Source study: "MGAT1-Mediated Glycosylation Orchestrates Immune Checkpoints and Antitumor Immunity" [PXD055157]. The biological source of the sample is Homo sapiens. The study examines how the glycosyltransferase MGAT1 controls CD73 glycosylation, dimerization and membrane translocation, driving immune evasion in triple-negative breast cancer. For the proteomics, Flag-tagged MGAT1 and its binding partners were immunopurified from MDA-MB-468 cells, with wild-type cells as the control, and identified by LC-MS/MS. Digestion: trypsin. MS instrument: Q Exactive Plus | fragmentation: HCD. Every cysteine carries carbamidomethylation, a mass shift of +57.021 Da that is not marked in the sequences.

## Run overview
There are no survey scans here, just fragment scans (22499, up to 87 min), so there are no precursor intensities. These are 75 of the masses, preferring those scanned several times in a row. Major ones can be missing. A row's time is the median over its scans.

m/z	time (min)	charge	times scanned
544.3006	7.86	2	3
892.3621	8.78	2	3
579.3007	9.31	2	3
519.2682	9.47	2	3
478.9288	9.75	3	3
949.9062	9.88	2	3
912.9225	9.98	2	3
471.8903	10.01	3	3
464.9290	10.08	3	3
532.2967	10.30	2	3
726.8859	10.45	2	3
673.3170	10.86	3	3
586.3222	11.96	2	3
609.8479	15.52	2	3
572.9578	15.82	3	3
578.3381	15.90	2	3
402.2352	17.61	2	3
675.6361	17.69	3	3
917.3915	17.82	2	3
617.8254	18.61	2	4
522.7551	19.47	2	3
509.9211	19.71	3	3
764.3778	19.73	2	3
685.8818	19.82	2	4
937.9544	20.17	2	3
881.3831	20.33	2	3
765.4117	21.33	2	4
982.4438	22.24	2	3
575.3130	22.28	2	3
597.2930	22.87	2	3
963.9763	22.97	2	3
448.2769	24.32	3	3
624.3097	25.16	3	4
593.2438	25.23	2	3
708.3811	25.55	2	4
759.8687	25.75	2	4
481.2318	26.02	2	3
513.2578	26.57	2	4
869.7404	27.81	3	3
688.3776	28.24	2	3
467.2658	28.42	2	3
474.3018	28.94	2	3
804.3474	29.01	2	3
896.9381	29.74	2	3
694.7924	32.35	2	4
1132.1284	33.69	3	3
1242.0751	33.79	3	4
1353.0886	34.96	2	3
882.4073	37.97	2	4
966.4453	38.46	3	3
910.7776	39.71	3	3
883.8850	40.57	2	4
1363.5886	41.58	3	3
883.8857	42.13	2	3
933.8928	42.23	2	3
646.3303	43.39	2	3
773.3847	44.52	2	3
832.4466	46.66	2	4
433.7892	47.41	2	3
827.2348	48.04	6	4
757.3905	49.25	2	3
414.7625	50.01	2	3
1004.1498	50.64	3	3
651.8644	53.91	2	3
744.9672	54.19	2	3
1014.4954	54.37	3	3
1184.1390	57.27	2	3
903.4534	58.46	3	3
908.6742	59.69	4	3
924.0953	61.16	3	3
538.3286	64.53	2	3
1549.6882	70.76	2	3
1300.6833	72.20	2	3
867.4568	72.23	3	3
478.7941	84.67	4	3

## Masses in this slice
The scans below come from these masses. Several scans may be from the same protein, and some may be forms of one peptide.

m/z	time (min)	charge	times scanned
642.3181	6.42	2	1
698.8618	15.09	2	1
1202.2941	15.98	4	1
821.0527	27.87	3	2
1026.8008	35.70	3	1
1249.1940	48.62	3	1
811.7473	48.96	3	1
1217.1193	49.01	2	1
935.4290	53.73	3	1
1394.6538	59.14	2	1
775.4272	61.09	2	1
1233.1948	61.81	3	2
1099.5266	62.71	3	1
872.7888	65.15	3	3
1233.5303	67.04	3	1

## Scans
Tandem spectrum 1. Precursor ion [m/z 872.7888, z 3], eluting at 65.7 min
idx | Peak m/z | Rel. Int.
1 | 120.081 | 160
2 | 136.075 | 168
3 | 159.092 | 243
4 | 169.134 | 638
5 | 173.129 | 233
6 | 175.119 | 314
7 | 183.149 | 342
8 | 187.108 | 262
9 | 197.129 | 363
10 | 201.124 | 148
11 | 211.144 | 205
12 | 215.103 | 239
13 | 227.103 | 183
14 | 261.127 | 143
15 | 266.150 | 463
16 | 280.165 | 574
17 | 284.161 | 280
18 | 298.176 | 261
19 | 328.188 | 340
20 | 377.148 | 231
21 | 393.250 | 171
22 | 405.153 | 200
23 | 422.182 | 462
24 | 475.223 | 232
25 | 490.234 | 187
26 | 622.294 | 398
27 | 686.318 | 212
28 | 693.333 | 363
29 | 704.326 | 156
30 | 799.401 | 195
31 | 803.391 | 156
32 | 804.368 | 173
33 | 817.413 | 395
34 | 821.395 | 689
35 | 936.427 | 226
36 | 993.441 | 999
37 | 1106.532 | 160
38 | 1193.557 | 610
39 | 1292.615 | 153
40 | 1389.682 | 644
Best match: unidentified

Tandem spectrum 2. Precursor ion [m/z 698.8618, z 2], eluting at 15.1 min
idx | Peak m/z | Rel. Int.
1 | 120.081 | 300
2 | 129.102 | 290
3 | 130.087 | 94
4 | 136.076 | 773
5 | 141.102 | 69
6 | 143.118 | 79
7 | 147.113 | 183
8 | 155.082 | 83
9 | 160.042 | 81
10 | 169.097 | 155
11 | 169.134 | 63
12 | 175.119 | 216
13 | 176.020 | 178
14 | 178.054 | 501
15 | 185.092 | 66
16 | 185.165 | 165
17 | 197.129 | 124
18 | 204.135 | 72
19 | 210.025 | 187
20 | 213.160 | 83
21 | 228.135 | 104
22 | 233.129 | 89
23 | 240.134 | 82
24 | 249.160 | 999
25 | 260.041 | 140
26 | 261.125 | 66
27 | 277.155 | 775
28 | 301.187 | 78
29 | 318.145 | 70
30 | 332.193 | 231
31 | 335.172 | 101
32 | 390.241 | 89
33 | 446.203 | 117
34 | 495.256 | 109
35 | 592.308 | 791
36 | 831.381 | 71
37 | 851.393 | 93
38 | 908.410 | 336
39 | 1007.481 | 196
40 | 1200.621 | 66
Best match: LYIVGGSDPYGQK
Reliability: 99%
Source protein: Influenza virus NS1A-binding protein (IVNS1ABP, Q9Y6Y0)
Fragment annotation:
| m/z | ion |
|---|---|
| 147.113 | y(1) |
| 332.193 | y(3) |
| 495.256 | y(4) |
| 592.308 | y(5) |
| 851.393 | y(8) |
| 908.410 | y(9) |
| 1007.481 | y(10) |
| 277.155 | b(2) |
| 390.241 | b(3) |
| 129.102 | y(1)-H2O |
| 130.087 | y(1)-NH3 |
| 249.160 | a(2) |
| 185.165 | internal-IV-CO |
| 213.160 | internal-IV |
| 233.129 | internal-PY-CO |
| 261.125 | internal-PY |
| 318.145 | internal-PYG |
| 446.203 | internal-PYGQ |
| 136.076 | imm. Y |

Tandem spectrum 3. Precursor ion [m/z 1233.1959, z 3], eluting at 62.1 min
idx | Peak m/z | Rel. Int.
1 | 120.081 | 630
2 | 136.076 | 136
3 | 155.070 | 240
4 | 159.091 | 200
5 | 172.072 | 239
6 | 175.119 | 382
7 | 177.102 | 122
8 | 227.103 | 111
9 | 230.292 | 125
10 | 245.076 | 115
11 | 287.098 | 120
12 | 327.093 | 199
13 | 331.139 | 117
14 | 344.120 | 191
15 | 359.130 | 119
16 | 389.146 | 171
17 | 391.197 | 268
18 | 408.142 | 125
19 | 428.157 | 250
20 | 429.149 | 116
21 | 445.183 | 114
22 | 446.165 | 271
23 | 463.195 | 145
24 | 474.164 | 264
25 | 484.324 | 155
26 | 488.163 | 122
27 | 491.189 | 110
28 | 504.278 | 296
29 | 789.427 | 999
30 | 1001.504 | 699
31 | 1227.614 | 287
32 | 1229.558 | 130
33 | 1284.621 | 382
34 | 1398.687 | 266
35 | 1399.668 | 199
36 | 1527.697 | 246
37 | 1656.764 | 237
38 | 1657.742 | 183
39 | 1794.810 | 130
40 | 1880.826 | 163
Best match: NGDGFVDQDEYIADMFSHEENGPEPDWVLSER
Reliability: 99%
Source protein: Reticulocalbin-1 (RCN1, Q15293)
Fragment annotation:
| m/z | ion |
|---|---|
| 175.119 | y(1) |
| 391.197 | y(3) |
| 504.278 | y(4) |
| 789.427 | y(6) |
| 1001.504 | y(8) |
| 1227.614 | y(10) |
| 1284.621 | y(11) |
| 1527.697 | y(13) |
| 1656.764 | y(14) |
| 1880.826 | y(16) |
| 1229.558 | y(21)++ |
| 172.072 | b(2) |
| 287.098 | b(3) |
| 344.120 | b(4) |
| 491.189 | b(5) |
| 327.093 | b(4)-NH3 |
| 474.164 | b(5)-NH3 |
| 463.195 | a(5) |
| 227.103 | internal-PE |
| 245.076 | internal-DE |
| 408.142 | internal-DEY |
| 488.163 | internal-DQDE |
| 120.081 | imm. F |
| 136.076 | imm. Y |
| 159.091 | imm. W |

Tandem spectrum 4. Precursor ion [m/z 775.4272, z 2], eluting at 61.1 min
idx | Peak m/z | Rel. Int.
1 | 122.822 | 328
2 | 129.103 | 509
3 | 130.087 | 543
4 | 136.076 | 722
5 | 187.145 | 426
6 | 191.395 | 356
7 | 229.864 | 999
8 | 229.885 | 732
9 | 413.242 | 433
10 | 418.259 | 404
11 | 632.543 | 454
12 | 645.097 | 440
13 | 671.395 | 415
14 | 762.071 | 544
Best match: KTTHLPNSNLPATR
Reliability: 60%
Source protein: A-type voltage-gated potassium channel KCND3 (KCND3, Q9UK17), if the peptide is right
Fragment annotation:
| m/z | ion |
|---|---|
| 671.395 | y(6) |

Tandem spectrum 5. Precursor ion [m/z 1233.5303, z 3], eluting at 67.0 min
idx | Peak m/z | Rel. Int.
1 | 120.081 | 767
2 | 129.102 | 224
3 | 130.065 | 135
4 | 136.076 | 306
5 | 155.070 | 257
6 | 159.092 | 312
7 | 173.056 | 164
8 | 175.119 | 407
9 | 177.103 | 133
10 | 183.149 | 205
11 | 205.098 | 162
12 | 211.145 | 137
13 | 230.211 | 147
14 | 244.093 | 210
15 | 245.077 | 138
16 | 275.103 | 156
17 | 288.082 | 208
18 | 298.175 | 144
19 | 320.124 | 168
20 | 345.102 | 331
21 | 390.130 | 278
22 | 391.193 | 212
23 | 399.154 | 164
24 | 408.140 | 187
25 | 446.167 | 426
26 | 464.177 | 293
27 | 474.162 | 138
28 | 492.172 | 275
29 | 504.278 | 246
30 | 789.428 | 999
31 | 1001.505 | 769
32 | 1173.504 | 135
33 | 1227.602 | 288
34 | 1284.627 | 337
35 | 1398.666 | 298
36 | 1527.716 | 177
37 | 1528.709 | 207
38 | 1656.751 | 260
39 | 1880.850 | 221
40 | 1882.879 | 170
Relative to scan 3, this peptide measures about 1.00 Da heavier. The peaks in common include that scan's y(4), y(6), y(8), y(10), y(11), y(13), y(14) and y(16).
Best match: N[Deamidated]GDGFVDQDEYIADMFSHEENGPEPDWVLSER
Reliability: 90%
Source protein: Reticulocalbin-1 (RCN1, Q15293)
Fragment annotation:
| m/z | ion |
|---|---|
| 175.119 | y(1) |
| 391.193 | y(3) |
| 504.278 | y(4) |
| 789.428 | y(6) |
| 1001.505 | y(8) |
| 1227.602 | y(10) |
| 1284.627 | y(11) |
| 1398.666 | y(12) |
| 1527.716 | y(13) |
| 1656.751 | y(14) |
| 1880.850 | y(16) |
| 173.056 | b(2) |
| 288.082 | b(3) |
| 345.102 | b(4) |
| 492.172 | b(5) |
| 474.162 | b(5)-H2O |
| 464.177 | a(5) |
| 177.103 | internal-GF-CO |
| 205.098 | internal-GF |
| 244.093 | internal-DQ |
| 245.077 | internal-DE |
| 320.124 | internal-DGF |
| 390.130 | internal-DEY-H2O |
| 408.140 | internal-DEY |
| 120.081 | imm. F |
| 136.076 | imm. Y |
| 159.092 | imm. W |
| 1528.709 | y(13) M+1 |

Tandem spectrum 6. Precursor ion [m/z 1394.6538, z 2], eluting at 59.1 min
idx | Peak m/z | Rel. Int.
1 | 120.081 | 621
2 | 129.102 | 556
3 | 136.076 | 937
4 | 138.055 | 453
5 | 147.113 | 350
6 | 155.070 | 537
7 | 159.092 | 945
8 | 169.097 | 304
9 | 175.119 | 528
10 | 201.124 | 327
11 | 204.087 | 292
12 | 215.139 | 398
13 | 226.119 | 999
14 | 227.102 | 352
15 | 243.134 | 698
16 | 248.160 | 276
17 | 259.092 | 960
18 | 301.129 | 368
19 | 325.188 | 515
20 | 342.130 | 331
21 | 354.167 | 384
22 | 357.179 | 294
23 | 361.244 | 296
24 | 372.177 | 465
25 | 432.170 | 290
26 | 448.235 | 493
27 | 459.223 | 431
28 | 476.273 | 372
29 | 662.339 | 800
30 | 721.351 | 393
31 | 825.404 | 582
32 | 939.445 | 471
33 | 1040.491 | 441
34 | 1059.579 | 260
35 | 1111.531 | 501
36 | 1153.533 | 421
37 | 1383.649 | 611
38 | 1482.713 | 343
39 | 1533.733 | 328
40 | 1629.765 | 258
Best match: EEILENWNMFVGSQATNYGEDLTK
Reliability: 99%
Source protein: Reticulocalbin-1 (RCN1, Q15293)
Fragment annotation:
| m/z | ion |
|---|---|
| 147.113 | y(1) |
| 248.160 | y(2) |
| 361.244 | y(3) |
| 476.273 | y(4) |
| 662.339 | y(6) |
| 825.404 | y(7) |
| 939.445 | y(8) |
| 1040.491 | y(9) |
| 1111.531 | y(10) |
| 1383.649 | y(13) |
| 1482.713 | y(14) |
| 1629.765 | y(15) |
| 259.092 | b(2) |
| 372.177 | b(3) |
| 129.102 | y(1)-H2O |
| 354.167 | b(3)-H2O |
| 215.139 | internal-LT |
| 243.134 | internal-EI |
| 301.129 | internal-NW |
| 357.179 | internal-LEN |
| 432.170 | internal-WNM |
| 120.081 | imm. F |
| 136.076 | imm. Y |
| 159.092 | imm. W |

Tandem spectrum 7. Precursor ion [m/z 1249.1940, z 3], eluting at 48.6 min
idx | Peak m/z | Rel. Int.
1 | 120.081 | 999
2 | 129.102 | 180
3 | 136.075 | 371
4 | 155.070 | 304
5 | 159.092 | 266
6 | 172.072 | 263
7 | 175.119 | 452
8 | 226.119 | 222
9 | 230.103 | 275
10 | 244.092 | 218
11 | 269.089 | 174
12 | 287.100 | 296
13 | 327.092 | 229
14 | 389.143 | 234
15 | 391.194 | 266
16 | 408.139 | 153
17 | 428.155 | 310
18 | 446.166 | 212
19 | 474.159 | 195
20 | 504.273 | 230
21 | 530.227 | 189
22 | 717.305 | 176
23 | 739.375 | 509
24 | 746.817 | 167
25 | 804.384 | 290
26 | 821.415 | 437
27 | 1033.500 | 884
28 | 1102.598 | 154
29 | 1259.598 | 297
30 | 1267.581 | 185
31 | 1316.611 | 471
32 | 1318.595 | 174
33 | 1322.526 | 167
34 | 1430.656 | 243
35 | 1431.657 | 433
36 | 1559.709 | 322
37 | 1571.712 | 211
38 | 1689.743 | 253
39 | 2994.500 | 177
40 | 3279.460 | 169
Best match: NGDGFVDQDEYIADM[Oxidation]FSHEENGPEPDW[Dioxidation]VLSER
Reliability: 40%
Source protein: Reticulocalbin-1 (RCN1, Q15293), if the peptide is right
Fragment annotation:
| m/z | ion |
|---|---|
| 175.119 | y(1) |
| 391.194 | y(3) |
| 504.273 | y(4) |
| 821.415 | y(6) |
| 1033.500 | y(8) |
| 1259.598 | y(10) |
| 1316.611 | y(11) |
| 1430.656 | y(12) |
| 1559.709 | y(13) |
| 172.072 | b(2) |
| 287.100 | b(3) |
| 804.384 | y(6)-NH3 |
| 269.089 | b(3)-H2O |
| 327.092 | b(4)-NH3 |
| 474.159 | b(5)-NH3 |
| 244.092 | internal-DQ |
| 408.139 | internal-DEY |
| 530.227 | internal-PDW[Dioxidation]V |
| 120.081 | imm. F |
| 136.075 | imm. Y |
| 159.092 | imm. W |

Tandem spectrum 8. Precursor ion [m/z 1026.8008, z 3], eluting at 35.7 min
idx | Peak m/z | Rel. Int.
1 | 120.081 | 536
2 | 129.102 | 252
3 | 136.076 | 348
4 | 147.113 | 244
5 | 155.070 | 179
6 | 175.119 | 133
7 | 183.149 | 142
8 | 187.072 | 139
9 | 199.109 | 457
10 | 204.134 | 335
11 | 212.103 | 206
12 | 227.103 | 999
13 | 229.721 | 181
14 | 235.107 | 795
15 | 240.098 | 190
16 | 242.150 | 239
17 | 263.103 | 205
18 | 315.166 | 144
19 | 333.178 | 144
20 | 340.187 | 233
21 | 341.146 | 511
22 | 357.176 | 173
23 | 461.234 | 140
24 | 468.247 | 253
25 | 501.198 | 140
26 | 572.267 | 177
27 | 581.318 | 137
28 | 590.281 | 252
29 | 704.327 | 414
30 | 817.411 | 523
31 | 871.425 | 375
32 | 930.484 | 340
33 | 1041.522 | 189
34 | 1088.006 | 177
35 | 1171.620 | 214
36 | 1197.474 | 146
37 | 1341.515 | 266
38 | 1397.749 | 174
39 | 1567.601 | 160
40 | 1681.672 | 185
Best match: DFTSFSTHNCSGPENPELQILNEQEGK
Reliability: 99%
Source protein: Methylcytosine dioxygenase TET2 (TET2, Q6N021)
Fragment annotation:
| m/z | ion |
|---|---|
| 147.113 | y(1) |
| 204.134 | y(2) |
| 333.178 | y(3) |
| 461.234 | y(4) |
| 590.281 | y(5) |
| 704.327 | y(6) |
| 817.411 | y(7) |
| 930.484 | y(8) |
| 1171.620 | y(10) |
| 1397.749 | y(12) |
| 263.103 | b(2) |
| 1197.474 | b(10) |
| 1341.515 | b(12) |
| 1567.601 | b(14) |
| 1681.672 | b(15) |
| 129.102 | y(1)-H2O |
| 315.166 | y(3)-H2O |
| 572.267 | y(5)-H2O |
| 1041.522 | y(9)-NH3 |
| 235.107 | a(2) |
| 187.072 | internal-EG |
| 199.109 | internal-PE-CO |
| 212.103 | internal-NP |
| 227.103 | internal-PE |
| 242.150 | internal-LQ |
| 340.187 | internal-PEL |
| 341.146 | internal-PEN |
| 357.176 | internal-LNE |
| 468.247 | internal-PELQ |
| 501.198 | internal-NEQE |
| 120.081 | imm. F |

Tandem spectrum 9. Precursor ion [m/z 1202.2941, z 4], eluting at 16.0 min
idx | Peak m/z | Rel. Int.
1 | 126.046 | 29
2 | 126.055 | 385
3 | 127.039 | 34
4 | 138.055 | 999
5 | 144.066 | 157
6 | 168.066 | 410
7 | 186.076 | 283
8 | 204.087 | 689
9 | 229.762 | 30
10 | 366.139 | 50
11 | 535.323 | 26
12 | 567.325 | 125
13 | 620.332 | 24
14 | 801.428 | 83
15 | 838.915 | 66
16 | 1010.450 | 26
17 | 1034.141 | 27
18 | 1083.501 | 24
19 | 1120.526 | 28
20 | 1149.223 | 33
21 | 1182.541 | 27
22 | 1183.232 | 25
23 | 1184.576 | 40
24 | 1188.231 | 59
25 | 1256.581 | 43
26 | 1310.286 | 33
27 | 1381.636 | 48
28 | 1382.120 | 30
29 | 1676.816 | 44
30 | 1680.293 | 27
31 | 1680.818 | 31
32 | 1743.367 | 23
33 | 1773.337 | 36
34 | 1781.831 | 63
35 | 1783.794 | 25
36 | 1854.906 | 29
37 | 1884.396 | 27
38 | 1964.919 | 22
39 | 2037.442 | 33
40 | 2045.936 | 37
Best match: not identified

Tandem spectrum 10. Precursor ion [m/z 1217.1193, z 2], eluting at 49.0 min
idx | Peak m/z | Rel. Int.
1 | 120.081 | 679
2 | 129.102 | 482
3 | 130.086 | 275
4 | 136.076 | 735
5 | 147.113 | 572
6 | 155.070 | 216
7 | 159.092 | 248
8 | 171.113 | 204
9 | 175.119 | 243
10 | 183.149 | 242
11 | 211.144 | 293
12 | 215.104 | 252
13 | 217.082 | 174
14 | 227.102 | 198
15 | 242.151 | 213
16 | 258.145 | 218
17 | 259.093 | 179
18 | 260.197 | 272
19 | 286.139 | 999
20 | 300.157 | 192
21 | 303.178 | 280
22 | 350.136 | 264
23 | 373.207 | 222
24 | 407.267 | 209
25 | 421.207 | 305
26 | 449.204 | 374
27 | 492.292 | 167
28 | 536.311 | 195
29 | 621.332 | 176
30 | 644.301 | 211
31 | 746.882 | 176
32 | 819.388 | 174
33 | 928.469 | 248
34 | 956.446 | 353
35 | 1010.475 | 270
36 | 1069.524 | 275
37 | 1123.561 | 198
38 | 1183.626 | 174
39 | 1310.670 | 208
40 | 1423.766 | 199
Best match: VDAYIQEHLLQISEEEEFLK
Reliability: 99%
Source protein: Influenza virus NS1A-binding protein (IVNS1ABP, Q9Y6Y0)
Fragment annotation:
| m/z | ion |
|---|---|
| 147.113 | y(1) |
| 260.197 | y(2) |
| 407.267 | y(3) |
| 536.311 | y(4) |
| 1010.475 | y(8) |
| 1123.561 | y(9) |
| 215.104 | b(2) |
| 286.139 | b(3) |
| 449.204 | b(4) |
| 819.388 | b(7) |
| 956.446 | b(8) |
| 1069.524 | b(9) |
| 1310.670 | b(11) |
| 1423.766 | b(12) |
| 129.102 | y(1)-H2O |
| 130.086 | y(1)-NH3 |
| 746.882 | b(13)-H2O++ |
| 258.145 | a(3) |
| 421.207 | a(4) |
| 217.082 | internal-SE |
| 242.151 | internal-IQ |
| 259.093 | internal-EE |
| 350.136 | internal-DAY |
| 492.292 | internal-HLLQ |
| 120.081 | imm. F |
| 136.076 | imm. Y |

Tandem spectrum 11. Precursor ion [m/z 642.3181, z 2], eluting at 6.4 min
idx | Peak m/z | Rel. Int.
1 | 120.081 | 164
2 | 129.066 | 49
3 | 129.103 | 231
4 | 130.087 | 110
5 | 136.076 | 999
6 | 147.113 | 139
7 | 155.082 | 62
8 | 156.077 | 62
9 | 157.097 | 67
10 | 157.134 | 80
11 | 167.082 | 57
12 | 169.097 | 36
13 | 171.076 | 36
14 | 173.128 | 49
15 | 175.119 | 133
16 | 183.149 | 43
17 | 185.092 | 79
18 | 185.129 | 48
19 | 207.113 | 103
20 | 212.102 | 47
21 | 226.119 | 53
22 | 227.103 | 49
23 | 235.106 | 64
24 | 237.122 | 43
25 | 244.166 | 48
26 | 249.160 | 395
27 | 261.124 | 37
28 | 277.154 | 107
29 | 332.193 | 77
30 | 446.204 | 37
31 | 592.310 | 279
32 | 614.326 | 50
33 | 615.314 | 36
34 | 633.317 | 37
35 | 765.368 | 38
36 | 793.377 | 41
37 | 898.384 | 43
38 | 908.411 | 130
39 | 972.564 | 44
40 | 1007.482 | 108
Relative to scan 2, the neutral mass is about 113.09 Da lighter. The peaks in common include scan 2's y(1), y(3), y(5), y(9) and y(10). Shifted by that mass: that scan's b(3) to 277.154 (b(2) here).
Best match: YIVGGSDPYGQK
Reliability: 85%
Source protein: Influenza virus NS1A-binding protein (IVNS1ABP, Q9Y6Y0)
Fragment annotation:
| m/z | ion |
|---|---|
| 147.113 | y(1) |
| 332.193 | y(3) |
| 592.310 | y(5) |
| 908.411 | y(9) |
| 1007.482 | y(10) |
| 277.154 | b(2) |
| 129.103 | y(1)-H2O |
| 130.087 | y(1)-NH3 |
| 249.160 | a(2) |
| 633.317 | precursor-H2O++ |
| 157.097 | internal-VG |
| 261.124 | internal-PY |
| 446.204 | internal-PYGQ |
| 136.076 | imm. Y |

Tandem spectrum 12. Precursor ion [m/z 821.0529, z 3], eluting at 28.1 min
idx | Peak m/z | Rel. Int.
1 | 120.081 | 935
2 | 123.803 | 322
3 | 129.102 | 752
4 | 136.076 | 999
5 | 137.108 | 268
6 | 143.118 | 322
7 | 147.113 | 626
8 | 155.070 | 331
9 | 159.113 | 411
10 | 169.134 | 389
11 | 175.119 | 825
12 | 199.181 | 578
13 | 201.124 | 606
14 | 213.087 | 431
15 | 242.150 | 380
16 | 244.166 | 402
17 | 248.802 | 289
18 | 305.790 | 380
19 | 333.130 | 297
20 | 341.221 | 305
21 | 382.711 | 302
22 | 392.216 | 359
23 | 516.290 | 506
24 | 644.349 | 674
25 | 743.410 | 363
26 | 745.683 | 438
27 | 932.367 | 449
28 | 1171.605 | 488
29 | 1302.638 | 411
Best match: SSEFETHNVQMGLEEVQNINR
Reliability: 90%
Source protein: Methylcytosine dioxygenase TET2 (TET2, Q6N021)
Fragment annotation:
| m/z | ion |
|---|---|
| 175.119 | y(1) |
| 516.290 | y(4) |
| 644.349 | y(5) |
| 743.410 | y(6) |
| 1171.605 | y(10) |
| 1302.638 | y(11) |
| 932.367 | b(8) |
| 120.081 | imm. F |

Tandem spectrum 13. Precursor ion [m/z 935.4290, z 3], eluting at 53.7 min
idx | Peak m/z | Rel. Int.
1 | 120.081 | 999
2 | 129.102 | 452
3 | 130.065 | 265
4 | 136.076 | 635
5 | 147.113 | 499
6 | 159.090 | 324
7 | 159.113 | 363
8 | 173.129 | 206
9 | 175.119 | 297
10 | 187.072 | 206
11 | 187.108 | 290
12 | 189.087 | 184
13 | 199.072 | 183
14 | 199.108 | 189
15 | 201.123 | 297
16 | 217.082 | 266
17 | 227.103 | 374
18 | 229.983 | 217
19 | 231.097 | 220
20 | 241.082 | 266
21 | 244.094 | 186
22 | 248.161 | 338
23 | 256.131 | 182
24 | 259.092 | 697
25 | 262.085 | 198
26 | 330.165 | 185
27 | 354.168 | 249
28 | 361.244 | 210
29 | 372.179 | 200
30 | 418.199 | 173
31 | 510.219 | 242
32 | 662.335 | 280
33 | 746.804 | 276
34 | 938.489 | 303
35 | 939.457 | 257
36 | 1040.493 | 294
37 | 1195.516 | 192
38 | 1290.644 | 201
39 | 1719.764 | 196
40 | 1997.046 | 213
Relative to scan 6, the neutral mass is about 15.97 Da heavier. Shared peaks include scan 6's b(2), b(3), y(1), y(2), y(3), y(6), y(8) and y(9).
Best match: EEILENWNM[Oxidation]FVGSQATNYGEDLTK
Reliability: 90%
Source protein: Reticulocalbin-1 (RCN1, Q15293)
Fragment annotation:
| m/z | ion |
|---|---|
| 147.113 | y(1) |
| 248.161 | y(2) |
| 361.244 | y(3) |
| 662.335 | y(6) |
| 939.457 | y(8) |
| 1040.493 | y(9) |
| 259.092 | b(2) |
| 372.179 | b(3) |
| 129.102 | y(1)-H2O |
| 241.082 | b(2)-H2O |
| 354.168 | b(3)-H2O |
| 231.097 | a(2) |
| 187.072 | internal-GE |
| 244.094 | internal-EN |
| 262.085 | internal-NM[Oxidation] |
| 330.165 | internal-DLT |
| 120.081 | imm. F |
| 136.076 | imm. Y |
| 159.090 | imm. W |

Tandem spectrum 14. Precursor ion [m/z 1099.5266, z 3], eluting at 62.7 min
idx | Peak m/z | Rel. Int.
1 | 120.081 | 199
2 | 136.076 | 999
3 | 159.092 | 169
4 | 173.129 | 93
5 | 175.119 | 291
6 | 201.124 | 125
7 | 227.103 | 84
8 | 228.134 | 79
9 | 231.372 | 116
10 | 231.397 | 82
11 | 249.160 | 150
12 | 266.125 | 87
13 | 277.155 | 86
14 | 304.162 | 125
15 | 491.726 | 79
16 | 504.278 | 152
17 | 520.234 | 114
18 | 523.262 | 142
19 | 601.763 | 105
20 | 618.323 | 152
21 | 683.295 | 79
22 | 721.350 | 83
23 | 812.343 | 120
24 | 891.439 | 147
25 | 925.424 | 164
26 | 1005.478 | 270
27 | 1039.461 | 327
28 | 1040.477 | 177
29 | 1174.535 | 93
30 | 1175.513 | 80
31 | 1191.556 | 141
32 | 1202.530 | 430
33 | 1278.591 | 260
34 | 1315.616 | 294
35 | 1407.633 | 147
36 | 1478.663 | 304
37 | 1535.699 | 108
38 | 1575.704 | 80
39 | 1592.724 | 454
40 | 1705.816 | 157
Best match: HQSAVCELGGYLYIIGGAESWNCLNTVER
Reliability: 99%
Source protein: Influenza virus NS1A-binding protein (IVNS1ABP, Q9Y6Y0)
Fragment annotation:
| m/z | ion |
|---|---|
| 175.119 | y(1) |
| 304.162 | y(2) |
| 504.278 | y(4) |
| 618.323 | y(5) |
| 891.439 | y(7) |
| 1005.478 | y(8) |
| 1191.556 | y(9) |
| 1278.591 | y(10) |
| 1407.633 | y(11) |
| 1535.699 | y(13) |
| 1592.724 | y(14) |
| 1705.816 | y(15) |
| 266.125 | b(2) |
| 523.262 | b(5) |
| 683.295 | b(6) |
| 812.343 | b(7) |
| 925.424 | b(8) |
| 491.726 | b(9)++ |
| 1039.461 | b(10) |
| 520.234 | b(10)++ |
| 1202.530 | b(11) |
| 601.763 | b(11)++ |
| 1315.616 | b(12) |
| 1478.663 | b(13) |
| 1174.535 | y(9)-NH3 |
| 1575.704 | y(14)-NH3 |
| 173.129 | internal-TV-CO |
| 201.124 | internal-TV |
| 228.134 | internal-LN |
| 249.160 | internal-YL-CO |
| 277.155 | internal-YL |
| 136.076 | imm. Y |
| 159.092 | imm. W |

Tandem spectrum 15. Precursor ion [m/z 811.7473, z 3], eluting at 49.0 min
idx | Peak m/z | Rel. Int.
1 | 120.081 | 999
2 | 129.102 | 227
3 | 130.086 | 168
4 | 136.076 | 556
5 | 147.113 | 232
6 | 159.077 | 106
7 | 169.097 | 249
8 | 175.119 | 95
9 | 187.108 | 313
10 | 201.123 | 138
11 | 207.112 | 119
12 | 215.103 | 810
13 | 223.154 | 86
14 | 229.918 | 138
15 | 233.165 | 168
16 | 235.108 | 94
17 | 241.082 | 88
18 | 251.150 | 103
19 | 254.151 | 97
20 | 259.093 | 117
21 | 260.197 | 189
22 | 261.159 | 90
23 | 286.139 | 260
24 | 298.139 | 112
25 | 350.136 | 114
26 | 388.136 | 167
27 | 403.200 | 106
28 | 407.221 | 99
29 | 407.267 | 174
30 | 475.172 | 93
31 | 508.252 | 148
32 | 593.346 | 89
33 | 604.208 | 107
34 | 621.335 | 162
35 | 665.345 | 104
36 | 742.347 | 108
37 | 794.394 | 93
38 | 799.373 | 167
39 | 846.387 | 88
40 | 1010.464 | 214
The same neutral mass as scan 10, at another charge and at about the same time. Shared peaks include scan 10's b(2), b(3), y(1), y(2), y(3) and y(8).
Best match: VDAYIQEHLLQISEEEEFLK
Reliability: 90%
Source protein: Influenza virus NS1A-binding protein (IVNS1ABP, Q9Y6Y0)
Fragment annotation:
| m/z | ion |
|---|---|
| 147.113 | y(1) |
| 260.197 | y(2) |
| 407.267 | y(3) |
| 665.345 | y(5) |
| 794.394 | y(6) |
| 1010.464 | y(8) |
| 215.103 | b(2) |
| 286.139 | b(3) |
| 129.102 | y(1)-H2O |
| 130.086 | y(1)-NH3 |
| 187.108 | a(2) |
| 201.123 | internal-IS |
| 207.112 | internal-AY-CO |
| 223.154 | internal-HL-CO |
| 233.165 | internal-FL-CO |
| 235.108 | internal-AY |
| 241.082 | internal-EE-H2O |
| 251.150 | internal-HL |
| 259.093 | internal-EE |
| 261.159 | internal-FL |
| 350.136 | internal-DAY |
| 388.136 | internal-EEE |
| 508.252 | internal-IQEH |
| 120.081 | imm. F |
| 136.076 | imm. Y |

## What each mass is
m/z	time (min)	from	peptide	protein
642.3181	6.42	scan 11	YIVGGSDPYGQK	IVNS1ABP
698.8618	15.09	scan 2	LYIVGGSDPYGQK	IVNS1ABP
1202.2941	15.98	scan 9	not assigned	-
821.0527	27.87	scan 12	SSEFETHNVQMGLEEVQNINR	TET2
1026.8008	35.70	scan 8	DFTSFSTHNCSGPENPELQILNEQEGK	TET2
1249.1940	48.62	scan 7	NGDGFVDQDEYIADM[Oxidation]FSHEENGPEPDW[Dioxidation]VLSER (only a guess)	RCN1, if the peptide is right
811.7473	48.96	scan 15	VDAYIQEHLLQISEEEEFLK	IVNS1ABP
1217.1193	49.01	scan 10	VDAYIQEHLLQISEEEEFLK	IVNS1ABP
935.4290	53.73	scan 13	EEILENWNM[Oxidation]FVGSQATNYGEDLTK	RCN1
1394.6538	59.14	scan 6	EEILENWNMFVGSQATNYGEDLTK	RCN1
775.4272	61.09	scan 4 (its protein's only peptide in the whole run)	KTTHLPNSNLPATR (uncertain)	KCND3, if the peptide is right (rests on one peptide)
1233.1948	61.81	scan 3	NGDGFVDQDEYIADMFSHEENGPEPDWVLSER	RCN1
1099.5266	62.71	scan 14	HQSAVCELGGYLYIIGGAESWNCLNTVER	IVNS1ABP
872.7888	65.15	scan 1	not assigned	-
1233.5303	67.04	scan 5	N[Deamidated]GDGFVDQDEYIADMFSHEENGPEPDWVLSER	RCN1

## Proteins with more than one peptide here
- Scans 2, 10, 11, 14 and 15: 4 peptides of Influenza virus NS1A-binding protein (IVNS1ABP, Q9Y6Y0). These scans cover residues 153-172, 465-477 and 503-531 of its 642 residues.
- Scans 3, 5, 6 and 13: 2 peptides of Reticulocalbin-1 (RCN1, Q15293). These scans cover residues 218-249 and 303-326 of its 331 residues. Scan 7 may belong here too.
- Scans 8 and 12: 2 peptides of Methylcytosine dioxygenase TET2 (TET2, Q6N021). These scans cover residues 162-188 and 794-814 of its 2002 residues.